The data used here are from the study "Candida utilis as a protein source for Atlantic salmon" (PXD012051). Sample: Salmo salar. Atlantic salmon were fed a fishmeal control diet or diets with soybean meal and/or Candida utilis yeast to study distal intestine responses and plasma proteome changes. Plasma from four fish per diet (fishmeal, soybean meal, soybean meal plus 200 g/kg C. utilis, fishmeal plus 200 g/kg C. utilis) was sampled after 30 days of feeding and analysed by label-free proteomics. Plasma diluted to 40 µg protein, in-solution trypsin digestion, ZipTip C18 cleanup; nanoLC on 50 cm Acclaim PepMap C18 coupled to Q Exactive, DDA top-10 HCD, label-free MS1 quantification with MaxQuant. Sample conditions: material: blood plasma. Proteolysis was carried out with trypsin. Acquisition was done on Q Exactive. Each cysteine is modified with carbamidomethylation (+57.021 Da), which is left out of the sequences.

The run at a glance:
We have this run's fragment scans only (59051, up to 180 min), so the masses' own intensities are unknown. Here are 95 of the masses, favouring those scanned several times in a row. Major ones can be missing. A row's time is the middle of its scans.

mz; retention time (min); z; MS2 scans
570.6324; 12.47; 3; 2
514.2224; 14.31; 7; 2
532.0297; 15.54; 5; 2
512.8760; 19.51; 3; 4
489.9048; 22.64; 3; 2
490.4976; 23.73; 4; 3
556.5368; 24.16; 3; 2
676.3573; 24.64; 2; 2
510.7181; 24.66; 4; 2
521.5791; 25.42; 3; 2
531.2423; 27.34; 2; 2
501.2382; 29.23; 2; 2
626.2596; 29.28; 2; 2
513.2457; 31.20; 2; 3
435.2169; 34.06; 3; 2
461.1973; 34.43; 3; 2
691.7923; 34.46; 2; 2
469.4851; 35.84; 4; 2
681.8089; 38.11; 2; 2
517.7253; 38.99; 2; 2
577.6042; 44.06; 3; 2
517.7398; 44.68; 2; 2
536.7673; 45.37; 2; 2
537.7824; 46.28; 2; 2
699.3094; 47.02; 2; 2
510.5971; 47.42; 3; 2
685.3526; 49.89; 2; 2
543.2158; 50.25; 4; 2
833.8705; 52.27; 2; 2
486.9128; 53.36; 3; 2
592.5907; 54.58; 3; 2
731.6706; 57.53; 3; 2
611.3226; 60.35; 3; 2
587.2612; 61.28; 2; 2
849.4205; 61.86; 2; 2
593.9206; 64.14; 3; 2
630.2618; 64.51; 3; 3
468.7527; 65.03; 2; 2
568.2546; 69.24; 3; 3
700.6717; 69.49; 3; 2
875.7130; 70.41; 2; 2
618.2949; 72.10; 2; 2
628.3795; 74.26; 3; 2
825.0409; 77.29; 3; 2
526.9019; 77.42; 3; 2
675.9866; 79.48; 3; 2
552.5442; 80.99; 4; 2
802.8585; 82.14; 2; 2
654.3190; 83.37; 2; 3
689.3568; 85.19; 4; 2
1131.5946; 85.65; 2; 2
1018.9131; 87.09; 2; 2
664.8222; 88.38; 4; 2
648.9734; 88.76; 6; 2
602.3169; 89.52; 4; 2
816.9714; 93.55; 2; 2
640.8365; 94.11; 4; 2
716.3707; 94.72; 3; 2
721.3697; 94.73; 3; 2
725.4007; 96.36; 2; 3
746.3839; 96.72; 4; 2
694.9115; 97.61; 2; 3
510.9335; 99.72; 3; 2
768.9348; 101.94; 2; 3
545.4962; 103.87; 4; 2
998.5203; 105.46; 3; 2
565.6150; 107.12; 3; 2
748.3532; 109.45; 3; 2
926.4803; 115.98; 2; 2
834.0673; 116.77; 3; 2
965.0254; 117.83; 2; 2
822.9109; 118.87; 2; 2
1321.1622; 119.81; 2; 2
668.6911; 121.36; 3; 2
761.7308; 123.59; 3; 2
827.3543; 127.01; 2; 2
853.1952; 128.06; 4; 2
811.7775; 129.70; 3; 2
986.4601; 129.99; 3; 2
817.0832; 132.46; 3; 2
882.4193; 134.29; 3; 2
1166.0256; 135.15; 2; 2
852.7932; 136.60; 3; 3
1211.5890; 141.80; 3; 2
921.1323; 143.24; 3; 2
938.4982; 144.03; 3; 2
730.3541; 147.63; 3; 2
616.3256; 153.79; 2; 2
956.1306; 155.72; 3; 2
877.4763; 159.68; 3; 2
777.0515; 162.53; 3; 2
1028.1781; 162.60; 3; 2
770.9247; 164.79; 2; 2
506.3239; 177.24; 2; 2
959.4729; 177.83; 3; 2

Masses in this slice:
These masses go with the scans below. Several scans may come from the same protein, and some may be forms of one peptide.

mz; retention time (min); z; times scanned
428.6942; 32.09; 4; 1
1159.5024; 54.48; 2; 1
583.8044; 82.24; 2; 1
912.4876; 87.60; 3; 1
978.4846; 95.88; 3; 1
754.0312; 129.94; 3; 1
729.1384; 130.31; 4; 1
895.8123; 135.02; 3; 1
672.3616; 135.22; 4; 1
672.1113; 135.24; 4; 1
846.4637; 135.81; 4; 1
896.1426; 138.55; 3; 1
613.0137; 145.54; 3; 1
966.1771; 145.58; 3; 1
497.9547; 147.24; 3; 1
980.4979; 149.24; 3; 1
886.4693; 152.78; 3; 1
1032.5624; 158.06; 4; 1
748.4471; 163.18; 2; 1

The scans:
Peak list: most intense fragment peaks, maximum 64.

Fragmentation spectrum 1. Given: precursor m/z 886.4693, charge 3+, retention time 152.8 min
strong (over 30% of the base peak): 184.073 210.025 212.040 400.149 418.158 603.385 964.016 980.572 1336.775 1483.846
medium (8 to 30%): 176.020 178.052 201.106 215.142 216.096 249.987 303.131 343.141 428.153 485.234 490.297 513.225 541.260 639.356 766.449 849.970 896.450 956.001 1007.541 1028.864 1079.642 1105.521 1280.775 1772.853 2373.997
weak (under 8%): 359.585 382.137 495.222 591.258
Annotation:
490.297: y5
603.385: y6 +L
766.449: y7 +Y
980.572: y9 +TL
1079.642: y10 +V
1336.775: y13 +GSL
1483.846: y14 +F
849.970: y16^2 +NT
964.016: y18^2 +PM
1007.541: y19^2 +S
418.158: b4
400.149: b4-H2O
513.225: b5-H2O
216.096: int. NT
303.131: int. SNT
343.141: int. PMN
591.258: int. PMNTF
Putative peptide: DSNTLLSPMNTFGSLVTLYLGASKK
ID confidence: 0.90
Source protein: Angiotensinogen (ANGT, B5X4A7)

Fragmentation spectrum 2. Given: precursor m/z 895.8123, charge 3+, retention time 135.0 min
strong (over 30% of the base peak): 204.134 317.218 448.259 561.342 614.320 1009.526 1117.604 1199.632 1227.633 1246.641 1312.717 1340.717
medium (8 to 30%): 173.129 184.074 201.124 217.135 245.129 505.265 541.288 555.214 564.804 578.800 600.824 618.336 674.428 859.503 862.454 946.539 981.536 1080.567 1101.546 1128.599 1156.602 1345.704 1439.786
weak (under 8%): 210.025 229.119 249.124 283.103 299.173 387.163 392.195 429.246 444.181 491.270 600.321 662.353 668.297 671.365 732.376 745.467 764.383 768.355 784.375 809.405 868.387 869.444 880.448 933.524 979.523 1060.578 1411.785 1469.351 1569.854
Annotation:
204.134: y2 +GK
317.218: y3 +L
448.259: y4 +M
561.342: y5 +L
674.428: y6 +I
745.467: y7 +A
859.503: y8 +N
946.539: y9 +S
1060.578: y10 +N
1117.604: y11 +G
1246.641: y12 +E
1345.704: y13 +V
249.124: b2 +FT
618.336: b5 +VNR
862.454: b7 +PF
1009.526: b8 +F
505.265: b8^2
1156.602: b9 +F
578.800: b9^2
1227.633: b10 +A
614.320: b10^2
1340.717: b11 +I
1439.786: b12 +V
600.321: b5-H2O
662.353: b11-NH3^2
981.536: a8
1128.599: a9
1199.632: a10
1312.717: a11
1411.785: a12
173.129: int. TV-CO
201.124: int. TV
217.135: int. PF-CO
229.119: int. VE
245.129: int. PF
299.173: int. NAI
387.163: int. NSNA
392.195: int. PFF
Putative peptide: FTVNRPFFFAIVEGNSNAILMLGK
ID confidence: 0.99
Source protein: Angiotensinogen (ANGT, B5X4A7)

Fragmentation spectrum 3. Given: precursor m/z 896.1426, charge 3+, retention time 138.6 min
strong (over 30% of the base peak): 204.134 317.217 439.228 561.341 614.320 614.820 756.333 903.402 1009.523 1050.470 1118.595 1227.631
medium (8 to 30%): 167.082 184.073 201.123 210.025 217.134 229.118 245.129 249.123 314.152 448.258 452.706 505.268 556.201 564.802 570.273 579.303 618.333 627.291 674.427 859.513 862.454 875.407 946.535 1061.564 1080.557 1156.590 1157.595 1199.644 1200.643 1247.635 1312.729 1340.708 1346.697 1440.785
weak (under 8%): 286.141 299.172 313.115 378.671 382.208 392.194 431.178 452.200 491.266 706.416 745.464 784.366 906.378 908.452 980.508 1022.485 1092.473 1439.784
Compared with scan 2, this peptide measures about 0.99 Da heavier. Recurring here: scan 2's y2, y3, y4, y5, y6, y7, y8 and y9. Shifted by that mass: that scan's y10 to 1061.564, y11 to 1118.595, y12 to 1247.635, y13 to 1346.697.
Annotation:
204.134: y2 +GK
317.217: y3 +L
448.258: y4 +M
561.341: y5 +L
674.427: y6 +I
745.464: y7 +A
859.513: y8 +N
946.535: y9 +S
1061.564: y10 +N[Deamidated]
1118.595: y11 +G
1247.635: y12 +E
1346.697: y13 +V
249.123: b2 +FT
618.333: b5 +VNR
862.454: b7 +PF
1009.523: b8 +F
505.268: b8^2
1156.590: b9 +F
1227.631: b10 +A
614.320: b10^2
1340.708: b11 +I
1439.784: b12 +V
201.123: int. TV
217.134: int. PF-CO
229.118: int. VE
245.129: int. PF
286.141: int. VEG
299.172: int. NAI
392.194: int. PFF
614.820: b10^2+i
1157.595: b9+i
Putative peptide: FTVNRPFFFAIVEGN[Deamidated]SNAILMLGK
ID confidence: 0.98
Source protein: Angiotensinogen (ANGT, B5X4A7)

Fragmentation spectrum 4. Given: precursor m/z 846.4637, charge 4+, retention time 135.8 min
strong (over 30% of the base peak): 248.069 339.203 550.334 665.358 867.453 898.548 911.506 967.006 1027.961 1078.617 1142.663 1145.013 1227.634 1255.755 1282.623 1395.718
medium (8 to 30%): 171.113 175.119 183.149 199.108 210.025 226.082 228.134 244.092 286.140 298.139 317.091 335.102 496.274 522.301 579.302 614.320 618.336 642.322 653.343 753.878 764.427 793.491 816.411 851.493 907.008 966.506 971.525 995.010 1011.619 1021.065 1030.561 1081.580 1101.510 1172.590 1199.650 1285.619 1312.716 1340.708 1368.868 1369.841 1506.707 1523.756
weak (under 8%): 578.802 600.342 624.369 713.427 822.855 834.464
Annotation:
600.342: y5
713.427: y6 +I
898.548: y8 +GK
1011.619: y9 +L
1142.663: y10 +M
1255.755: y11 +L
907.008: y17^2
971.525: y18^2 +E
1021.065: y19^2 +V
618.336: b5
578.802: b9^2
1227.634: b10 +A
614.320: b10^2
1340.708: b11 +I
1312.716: a11
286.140: int. VEG
579.302: b9^2+i
Putative peptide: FTVNRPFFFAIVEGN[Deamidated]SNAILMLGKIRNPTL picked at isotope +2
ID confidence: 0.45
Other contenders: FTVNRPFFFAIVEGNSN[Deamidated]AILMLGKIRNPTL picked at isotope +2 (confidence 0.45)
Source protein: Angiotensinogen (ANGT, B5X4A7)

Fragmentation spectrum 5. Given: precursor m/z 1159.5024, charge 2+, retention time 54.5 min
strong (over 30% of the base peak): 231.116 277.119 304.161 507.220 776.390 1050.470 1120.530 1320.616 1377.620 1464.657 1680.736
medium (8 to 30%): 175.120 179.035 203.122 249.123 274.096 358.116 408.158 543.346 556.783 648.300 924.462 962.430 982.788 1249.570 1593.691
Annotation:
175.120: y1 +R
304.161: y2 +E
648.300: y5 +TQD
776.390: y6 +K
1120.530: y9 +TQD
1249.570: y10 +E
1320.616: y11 +A
1377.620: y12 +G
1464.657: y13 +S
1593.691: y14 +E
1680.736: y15 +S
231.116: b2 +VM
507.220: b4 +FE
203.122: a2
249.123: int. FE-CO
277.119: int. FE
408.158: int. MFE
Putative peptide: VMFEMSESGAETQDKTQDER
ID confidence: 0.99
Source protein: Angiotensinogen (ANGT, B5X4A7)

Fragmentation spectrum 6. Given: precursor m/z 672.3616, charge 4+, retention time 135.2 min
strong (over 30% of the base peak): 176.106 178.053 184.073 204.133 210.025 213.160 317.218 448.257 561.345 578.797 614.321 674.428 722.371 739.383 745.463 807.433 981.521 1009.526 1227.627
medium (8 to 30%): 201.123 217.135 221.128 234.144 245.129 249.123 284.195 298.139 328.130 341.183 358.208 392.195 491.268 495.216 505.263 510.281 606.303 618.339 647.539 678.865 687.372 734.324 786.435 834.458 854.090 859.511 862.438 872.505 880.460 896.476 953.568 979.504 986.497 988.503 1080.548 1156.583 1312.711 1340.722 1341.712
Annotation:
204.133: y2 +GK
317.218: y3 +L
448.257: y4 +M
561.345: y5 +L
674.428: y6 +I
745.463: y7 +A
859.511: y8 +N
249.123: b2 +FT
618.339: b5 +VNR
1009.526: b8 +PFF
505.263: b8^2
1156.583: b9 +F
578.797: b9^2
1227.627: b10 +A
614.321: b10^2
1340.722: b11 +I
221.128: a2
1312.711: a11
201.123: int. TV
213.160: int. IV
217.135: int. PF-CO
245.129: int. PF
284.195: int. AIV
392.195: int. PFF
Putative peptide: FTVNRPFFFAIVEGNSNAILMLGK picked at isotope +1
ID confidence: 0.95
Source protein: Angiotensinogen (ANGT, B5X4A7)

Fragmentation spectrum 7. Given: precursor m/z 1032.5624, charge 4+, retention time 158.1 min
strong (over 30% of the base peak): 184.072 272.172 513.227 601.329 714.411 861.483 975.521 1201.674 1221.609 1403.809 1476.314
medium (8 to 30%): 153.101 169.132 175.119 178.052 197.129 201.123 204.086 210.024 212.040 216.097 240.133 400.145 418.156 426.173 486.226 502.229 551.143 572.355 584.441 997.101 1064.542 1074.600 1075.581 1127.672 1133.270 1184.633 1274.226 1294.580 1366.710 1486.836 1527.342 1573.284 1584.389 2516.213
Annotation:
175.119: y1 +R
572.355: y5
1201.674: y10
601.329: y10^2
1486.836: y13 +TAI
1274.226: y23^2
1476.314: y27^2
418.156: b4
975.521: b28^3
1184.633: y10-NH3
400.145: b4-H2O
513.227: b5-H2O
216.097: int. GAS
Putative peptide: DSNTLLSPMNTFGSLVTLYLGASKKTAIPYQQLLGLNR picked at isotope +2
ID confidence: 0.55
Source protein: Angiotensinogen (ANGT, B5X4A7), if the peptide is right

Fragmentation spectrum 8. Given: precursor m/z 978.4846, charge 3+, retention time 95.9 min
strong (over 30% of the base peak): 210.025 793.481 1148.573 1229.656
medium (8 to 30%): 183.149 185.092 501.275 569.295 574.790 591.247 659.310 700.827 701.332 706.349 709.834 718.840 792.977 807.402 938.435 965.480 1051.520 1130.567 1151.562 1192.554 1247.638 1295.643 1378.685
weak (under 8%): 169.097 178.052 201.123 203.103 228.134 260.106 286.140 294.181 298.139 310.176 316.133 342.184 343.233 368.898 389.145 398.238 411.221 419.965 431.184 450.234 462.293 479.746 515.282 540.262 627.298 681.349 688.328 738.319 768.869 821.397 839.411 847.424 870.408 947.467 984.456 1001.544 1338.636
Annotation:
310.176: y2 +YK
411.221: y3 +T
569.295: y5 +TG
706.349: y6 +H
807.402: y7 +T
938.435: y8 +M
1051.520: y9 +L
1148.573: y10 +P
574.790: y10^2
1247.638: y11 +V
1378.685: y12 +M
203.103: b2 +TT
591.247: b5 +MQE
738.319: b6 +F
965.480: b8 +KV
1151.562: b10 +DA
450.234: y4-H2O
688.328: y6-H2O
1130.567: y10-H2O
1229.656: y11-H2O
185.092: b2-H2O
316.133: b3-H2O
947.467: b8-H2O
718.840: b13-H2O^2
768.869: b14-NH3^2
201.123: int. TV
260.106: int. MQ
286.140: int. VDA
342.184: int. PLM
Putative peptide: TTMQEFKVDATTTVMVPLMTHTGTYK picked at isotope +2
ID confidence: 0.99
Source protein: Angiotensinogen (ANGT, B5X4A7)

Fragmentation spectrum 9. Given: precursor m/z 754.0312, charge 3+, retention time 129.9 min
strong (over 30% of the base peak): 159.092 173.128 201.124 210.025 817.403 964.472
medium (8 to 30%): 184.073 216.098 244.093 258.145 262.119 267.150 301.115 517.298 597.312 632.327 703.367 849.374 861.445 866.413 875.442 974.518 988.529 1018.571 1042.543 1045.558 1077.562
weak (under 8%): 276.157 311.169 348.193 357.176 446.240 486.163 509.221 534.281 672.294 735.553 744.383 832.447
Annotation:
276.157: y2 +EK
517.298: y4 +QI
632.327: y5 +D
703.367: y6 +A
817.403: y7 +N
964.472: y8 +F
1077.562: y9 +I
201.124: b2 +TV
348.193: b3 +F
866.413: b8
258.145: y2-H2O
849.374: b8-NH3
173.128: a2
216.098: int. NE-CO
244.093: int. NE
262.119: int. FN
301.115: int. GNE
357.176: int. DQI
446.240: int. IFNA
159.092: immonium W
Putative peptide: TVFFAGNEMWIFNADQIEK
ID confidence: 0.99
Source protein: 72 kDa type IV collagenase (LOC106562416, A0A1S3KVU5)

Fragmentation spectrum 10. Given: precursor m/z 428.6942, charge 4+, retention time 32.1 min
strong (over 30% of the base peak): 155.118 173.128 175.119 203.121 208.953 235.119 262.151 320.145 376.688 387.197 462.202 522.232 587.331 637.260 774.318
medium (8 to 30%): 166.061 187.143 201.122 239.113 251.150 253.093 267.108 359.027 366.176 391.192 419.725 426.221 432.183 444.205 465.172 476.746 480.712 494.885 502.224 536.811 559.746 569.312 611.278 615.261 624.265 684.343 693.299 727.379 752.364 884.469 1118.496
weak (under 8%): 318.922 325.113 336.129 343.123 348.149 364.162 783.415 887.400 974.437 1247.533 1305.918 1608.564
Annotation:
175.119: y1 +R
262.151: y2 +S
391.192: y3 +E
522.232: y4 +M
637.260: y5 +D
774.318: y6 +H
887.400: y7 +L
444.205: y7^2
974.437: y8 +S
1118.496: y10 +GS
559.746: y10^2
1247.533: y11 +E
624.265: y11^2
462.202: y12^3 +H
615.261: y11-H2O^2
203.121: a2
364.162: int. PHE
366.176: int. LHD
Putative peptide: VMPHEGSSLHDMESR
ID confidence: 0.99
Source protein: Angiotensinogen (ANGT, B5X4A7)

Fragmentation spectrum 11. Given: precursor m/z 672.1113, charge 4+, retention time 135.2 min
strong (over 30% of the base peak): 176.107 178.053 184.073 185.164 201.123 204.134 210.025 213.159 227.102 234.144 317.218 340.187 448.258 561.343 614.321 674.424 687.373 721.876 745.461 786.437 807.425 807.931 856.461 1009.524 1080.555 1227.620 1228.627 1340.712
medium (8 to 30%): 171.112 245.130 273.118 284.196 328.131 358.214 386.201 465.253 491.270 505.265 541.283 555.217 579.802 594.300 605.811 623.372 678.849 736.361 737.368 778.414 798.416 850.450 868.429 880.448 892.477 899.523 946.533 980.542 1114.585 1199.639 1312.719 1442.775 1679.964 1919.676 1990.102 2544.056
The same neutral mass as scan 2, at another charge and at about the same time. Recurring here: that scan's b11, y2, y3, y4, y5, y6, y7 and y9.
Annotation:
204.134: y2 +GK
317.218: y3 +L
448.258: y4 +M
561.343: y5 +L
674.424: y6 +I
745.461: y7 +A
946.533: y9 +SN
1009.524: b8
505.265: b8^2
1227.620: b10 +FA
614.321: b10^2
1340.712: b11 +I
465.253: y9-NH3^2
1228.627: y12-H2O
605.811: b10-NH3^2
1199.639: a10
1312.719: a11
273.118: int. SNA
284.196: int. AIV
358.214: int. ILM
386.201: int. SNAI
Putative peptide: FTVNRPFFFAIVEGNSNAILMLGK
ID confidence: 0.90
Source protein: Angiotensinogen (ANGT, B5X4A7)

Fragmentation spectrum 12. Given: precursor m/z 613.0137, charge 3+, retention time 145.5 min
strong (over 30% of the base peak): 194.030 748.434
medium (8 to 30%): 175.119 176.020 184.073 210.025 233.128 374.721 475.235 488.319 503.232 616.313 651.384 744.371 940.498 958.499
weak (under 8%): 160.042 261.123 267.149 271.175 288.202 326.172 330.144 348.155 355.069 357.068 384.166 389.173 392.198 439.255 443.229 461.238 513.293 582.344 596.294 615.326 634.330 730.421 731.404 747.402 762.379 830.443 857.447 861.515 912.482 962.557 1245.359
Annotation: none
Putative peptide: none found

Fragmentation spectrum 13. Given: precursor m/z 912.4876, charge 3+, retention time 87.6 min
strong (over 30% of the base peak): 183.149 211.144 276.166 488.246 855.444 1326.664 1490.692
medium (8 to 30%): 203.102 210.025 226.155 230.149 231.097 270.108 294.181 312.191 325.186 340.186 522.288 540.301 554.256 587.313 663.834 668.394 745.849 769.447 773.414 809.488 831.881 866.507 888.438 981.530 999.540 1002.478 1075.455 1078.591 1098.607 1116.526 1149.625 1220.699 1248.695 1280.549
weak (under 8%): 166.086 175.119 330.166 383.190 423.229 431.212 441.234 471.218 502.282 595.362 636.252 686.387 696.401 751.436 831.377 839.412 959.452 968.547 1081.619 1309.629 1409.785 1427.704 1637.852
Annotation:
175.119: y1 +R
276.166: y2 +T
488.246: y4 +PD
587.313: y5 +V
686.387: y6 +V
773.414: y7 +S
888.438: y8 +D
1002.478: y9 +N
1116.526: y10 +N
1326.664: y12 +PI
663.834: y12^2
1427.704: y13 +T
1637.852: y15 +PL
231.097: b2 +TE
330.166: b3 +V
431.212: b4 +T
769.447: b7 +KPL
999.540: b9 +ET
1098.607: b10 +V
1409.785: b13 +PLT
471.218: y4-NH3
1309.629: y12-NH3
751.436: b7-H2O
441.234: b8-NH3^2
981.530: b9-H2O
203.102: a2
183.149: int. PL-CO
211.144: int. PL
226.155: int. KP
230.149: int. TK
294.181: int. PLT-H2O
312.191: int. PLT
325.186: int. PIN
340.186: int. PLE
540.301: int. PLETV
554.256: int. PINND
Putative peptide: TEVTKPLETVPLTPINNDSVVPDTR
ID confidence: 0.99
Source protein: Angiotensinogen (ANGT, B5X4A7)

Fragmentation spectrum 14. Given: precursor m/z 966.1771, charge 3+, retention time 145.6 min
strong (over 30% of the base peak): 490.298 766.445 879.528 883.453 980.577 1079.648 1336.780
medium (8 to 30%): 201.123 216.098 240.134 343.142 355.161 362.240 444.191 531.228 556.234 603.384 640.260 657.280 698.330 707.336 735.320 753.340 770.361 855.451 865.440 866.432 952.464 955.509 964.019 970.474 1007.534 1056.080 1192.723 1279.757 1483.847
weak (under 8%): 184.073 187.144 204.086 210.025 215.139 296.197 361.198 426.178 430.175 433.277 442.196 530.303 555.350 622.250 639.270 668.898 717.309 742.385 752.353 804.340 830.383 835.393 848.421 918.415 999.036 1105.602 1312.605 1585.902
Relative to scan 1, this peptide measures about 239.12 Da heavier. Shared peaks include scan 1's y6, y7, y9, y10, y13, y14, y18^2 and y19^2. Moved by the same mass: that scan's b4 to 657.280 (b6 here).
Annotation:
362.240: y3 +SKK
433.277: y4 +A
490.298: y5 +G
603.384: y6 +L
766.445: y7 +Y
879.528: y8 +L
980.577: y9 +T
1079.648: y10 +V
1192.723: y11 +L
1279.757: y12 +S
1336.780: y13 +G
668.898: y13^2
1483.847: y14 +F
964.019: y18^2
1007.534: y19^2 +S
240.134: b2 +[Gln->pyro-Glu]-QK
355.161: b3 +D
442.196: b4 +S
556.234: b5 +N
657.280: b6 +T
770.361: b7 +L
883.453: b8 +L
970.474: b9 +S
1312.605: b12 +PMN
707.336: b13^2 +T
955.509: y18-NH3^2
639.270: b6-H2O
640.260: b6-NH3
752.353: b7-H2O
753.340: b7-NH3
865.440: b8-H2O
866.432: b8-NH3
952.464: b9-H2O
698.330: b13-H2O^2
855.451: a8
187.144: int. TL-CO
201.123: int. LS
215.139: int. TL
216.098: int. NT
343.142: int. PMN
430.175: int. SPMN
444.191: int. PMNT
Putative peptide: [Gln->pyro-Glu]-QKDSNTLLSPMNTFGSLVTLYLGASKK
ID confidence: 0.99
Source protein: Angiotensinogen (ANGT, B5X4A7)

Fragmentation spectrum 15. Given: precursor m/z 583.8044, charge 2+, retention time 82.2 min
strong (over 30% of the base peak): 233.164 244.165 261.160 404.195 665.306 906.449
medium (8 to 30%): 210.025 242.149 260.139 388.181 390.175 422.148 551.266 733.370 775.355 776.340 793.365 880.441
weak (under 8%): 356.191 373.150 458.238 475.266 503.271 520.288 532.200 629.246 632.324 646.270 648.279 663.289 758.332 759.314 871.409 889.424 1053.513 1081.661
Annotation:
244.165: y2 +PK
404.195: y3 +C
551.266: y4 +F
665.306: y5 +N
793.365: y6 +Q
906.449: y7 +L
1053.513: y8 +F
261.160: b2 +LF
648.279: y5-NH3
776.340: y6-NH3
889.424: y7-NH3
233.164: a2
242.149: int. LQ
356.191: int. LQN
390.175: int. QNF
422.148: int. NFC
Putative peptide: LFLQNFCPK
ID confidence: 0.99
Source protein: Parvalbumin beta 1 (Q91482)

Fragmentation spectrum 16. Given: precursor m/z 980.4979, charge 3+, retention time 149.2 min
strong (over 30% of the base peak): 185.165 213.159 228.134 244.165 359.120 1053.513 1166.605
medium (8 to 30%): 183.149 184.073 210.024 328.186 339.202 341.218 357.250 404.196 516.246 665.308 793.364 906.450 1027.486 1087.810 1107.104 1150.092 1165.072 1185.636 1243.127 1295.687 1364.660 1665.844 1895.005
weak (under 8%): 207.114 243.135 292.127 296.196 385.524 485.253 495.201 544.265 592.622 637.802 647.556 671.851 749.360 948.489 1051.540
Against scan 15, this peptide measures about 1772.88 Da heavier. Shared peaks include that scan's y2, y3, y5, y6, y7 and y8.
Annotation:
244.165: y2 +PK
404.196: y3 +C
665.308: y5 +NF
793.364: y6 +Q
906.450: y7 +L
1053.513: y8 +F
1166.605: y9 +L
1665.844: y13
213.159: b2 +VI
328.186: b3 +D
185.165: a2
243.135: int. IE
292.127: int. SGF
359.120: int. DQD
Putative peptide: VIDQDASGFIEVEELKLFLQNFCPK
ID confidence: 0.90
Source protein: Parvalbumin beta 1 (Q91482)

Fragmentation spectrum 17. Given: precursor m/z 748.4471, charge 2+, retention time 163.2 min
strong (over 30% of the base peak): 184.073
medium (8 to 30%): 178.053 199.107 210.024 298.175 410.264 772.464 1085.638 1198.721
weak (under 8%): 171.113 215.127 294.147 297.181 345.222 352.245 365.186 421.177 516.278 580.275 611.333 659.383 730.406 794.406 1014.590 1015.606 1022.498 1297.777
Annotation:
345.222: y3 +GLR
659.383: y6 +NSL
772.464: y7 +L
1014.590: y9 +EL
1085.638: y10 +A
1198.721: y11 +L
1297.777: y12 +V
199.107: b2 +[Delta:H(2)C(2)]-TA
298.175: b3 +V
611.333: b6 +LAE
171.113: a2
Putative peptide: [Delta:H(2)C(2)]-TAVLAELLNSLGLR
ID confidence: 0.80
Source protein: Angiotensinogen (ANGT, B5X4A7), if the peptide is right

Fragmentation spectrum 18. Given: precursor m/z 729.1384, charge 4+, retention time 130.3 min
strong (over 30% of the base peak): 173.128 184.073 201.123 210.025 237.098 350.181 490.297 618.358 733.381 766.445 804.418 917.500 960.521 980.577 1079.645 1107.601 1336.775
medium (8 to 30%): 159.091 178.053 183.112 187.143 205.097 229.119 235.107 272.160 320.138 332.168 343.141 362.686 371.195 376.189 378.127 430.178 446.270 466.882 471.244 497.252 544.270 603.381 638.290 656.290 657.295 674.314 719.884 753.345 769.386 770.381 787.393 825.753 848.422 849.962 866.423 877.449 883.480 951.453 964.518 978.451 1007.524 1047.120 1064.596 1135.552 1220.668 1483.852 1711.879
Against scan 14, this peptide measures about 17.02 Da heavier. Recurring here: that scan's y5, y6, y7, y9, y10, y13, y14 and y19^2. Moved by the same mass: scan 14's b7 to 787.393.
Annotation:
490.297: y5
603.381: y6 +L
766.445: y7 +Y
980.577: y9 +TL
1079.645: y10 +V
1336.775: y13 +GSL
446.270: y13^3
1483.852: y14 +F
849.962: y16^2 +NT
1007.524: y19^2 +SPM
674.314: b6
787.393: b7 +L
656.290: b6-H2O
769.386: b7-H2O
343.141: int. PMN
430.178: int. SPMN
Putative peptide: QKDSNTLLSPMNTFGSLVTLYLGASKK
ID confidence: 0.90
Source protein: Angiotensinogen (ANGT, B5X4A7)

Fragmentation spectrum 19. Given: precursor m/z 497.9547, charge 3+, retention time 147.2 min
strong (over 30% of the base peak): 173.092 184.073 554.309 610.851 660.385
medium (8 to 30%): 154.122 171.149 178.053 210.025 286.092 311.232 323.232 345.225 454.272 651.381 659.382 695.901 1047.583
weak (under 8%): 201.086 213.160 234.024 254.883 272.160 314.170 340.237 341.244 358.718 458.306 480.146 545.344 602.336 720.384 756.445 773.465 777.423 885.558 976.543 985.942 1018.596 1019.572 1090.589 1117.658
Annotation:
345.225: y3 +GLR
458.306: y4 +L
545.344: y5 +S
659.382: y6 +N
885.558: y8 +LL
554.309: y10^2 +AE[Cation:Na]
610.851: y11^2 +L
660.385: y12^2 +V
695.901: y13^2 +A
173.092: b2 +TA
272.160: b3 +V
720.384: b7
1090.589: y10-NH3
602.336: y11-NH3^2
651.381: y12-H2O^2
213.160: int. VL
Putative peptide: TAVLAELLNSLGLR with a sodium ion in place of a proton (+21.982 Da); the site is not settled
ID confidence: 0.90
Source protein: Angiotensinogen (ANGT, B5X4A7)

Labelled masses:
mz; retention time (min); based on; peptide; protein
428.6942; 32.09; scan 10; VMPHEGSSLHDMESR; ANGT
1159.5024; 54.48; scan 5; VMFEMSESGAETQDKTQDER; ANGT
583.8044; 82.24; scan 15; LFLQNFCPK; Parvalbumin beta 1 (Q91482)
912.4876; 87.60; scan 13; TEVTKPLETVPLTPINNDSVVPDTR; ANGT
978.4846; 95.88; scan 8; TTMQEFKVDATTTVMVPLMTHTGTYK picked at isotope +2; ANGT
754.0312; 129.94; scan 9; TVFFAGNEMWIFNADQIEK; 72 kDa type IV collagenase (A0A1S3KVU5)
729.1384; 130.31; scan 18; QKDSNTLLSPMNTFGSLVTLYLGASKK; ANGT
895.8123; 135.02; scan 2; FTVNRPFFFAIVEGNSNAILMLGK; ANGT
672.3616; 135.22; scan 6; FTVNRPFFFAIVEGNSNAILMLGK picked at isotope +1; ANGT
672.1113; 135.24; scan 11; FTVNRPFFFAIVEGNSNAILMLGK; ANGT
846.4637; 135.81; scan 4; FTVNRPFFFAIVEGN[Deamidated]SNAILMLGKIRNPTL picked at isotope +2 (uncertain); ANGT
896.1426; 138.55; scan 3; FTVNRPFFFAIVEGN[Deamidated]SNAILMLGK; ANGT
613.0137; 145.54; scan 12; unlabelled; -
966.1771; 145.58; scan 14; [Gln->pyro-Glu]-QKDSNTLLSPMNTFGSLVTLYLGASKK; ANGT
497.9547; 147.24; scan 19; TAVLAELLNSLGLR plus a sodium ion in place of a proton (+21.982 Da), site not determined; ANGT
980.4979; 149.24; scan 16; VIDQDASGFIEVEELKLFLQNFCPK; Parvalbumin beta 1 (Q91482)
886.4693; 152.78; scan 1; DSNTLLSPMNTFGSLVTLYLGASKK; ANGT
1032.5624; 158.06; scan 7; DSNTLLSPMNTFGSLVTLYLGASKKTAIPYQQLLGLNR picked at isotope +2 (uncertain); ANGT, if the peptide is right
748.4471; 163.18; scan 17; [Delta:H(2)C(2)]-TAVLAELLNSLGLR (uncertain); ANGT, if the peptide is right

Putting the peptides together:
- Scans 1, 2, 3, 4, 5, 6, 8, 10, 11, 13, 14, 18 and 19: 9 peptides of Angiotensinogen (ANGT, B5X4A7). These scans cover residues 42-66, 82-95, 104-130, 269-294, 319-333, 406-425 and 430-459 of its 459 residues. Scans 7 and 17 may belong here too.
- Scans 15 and 16: 2 peptides of Parvalbumin beta 1 (Q91482). These scans cover residues 50-74 of its 109 residues.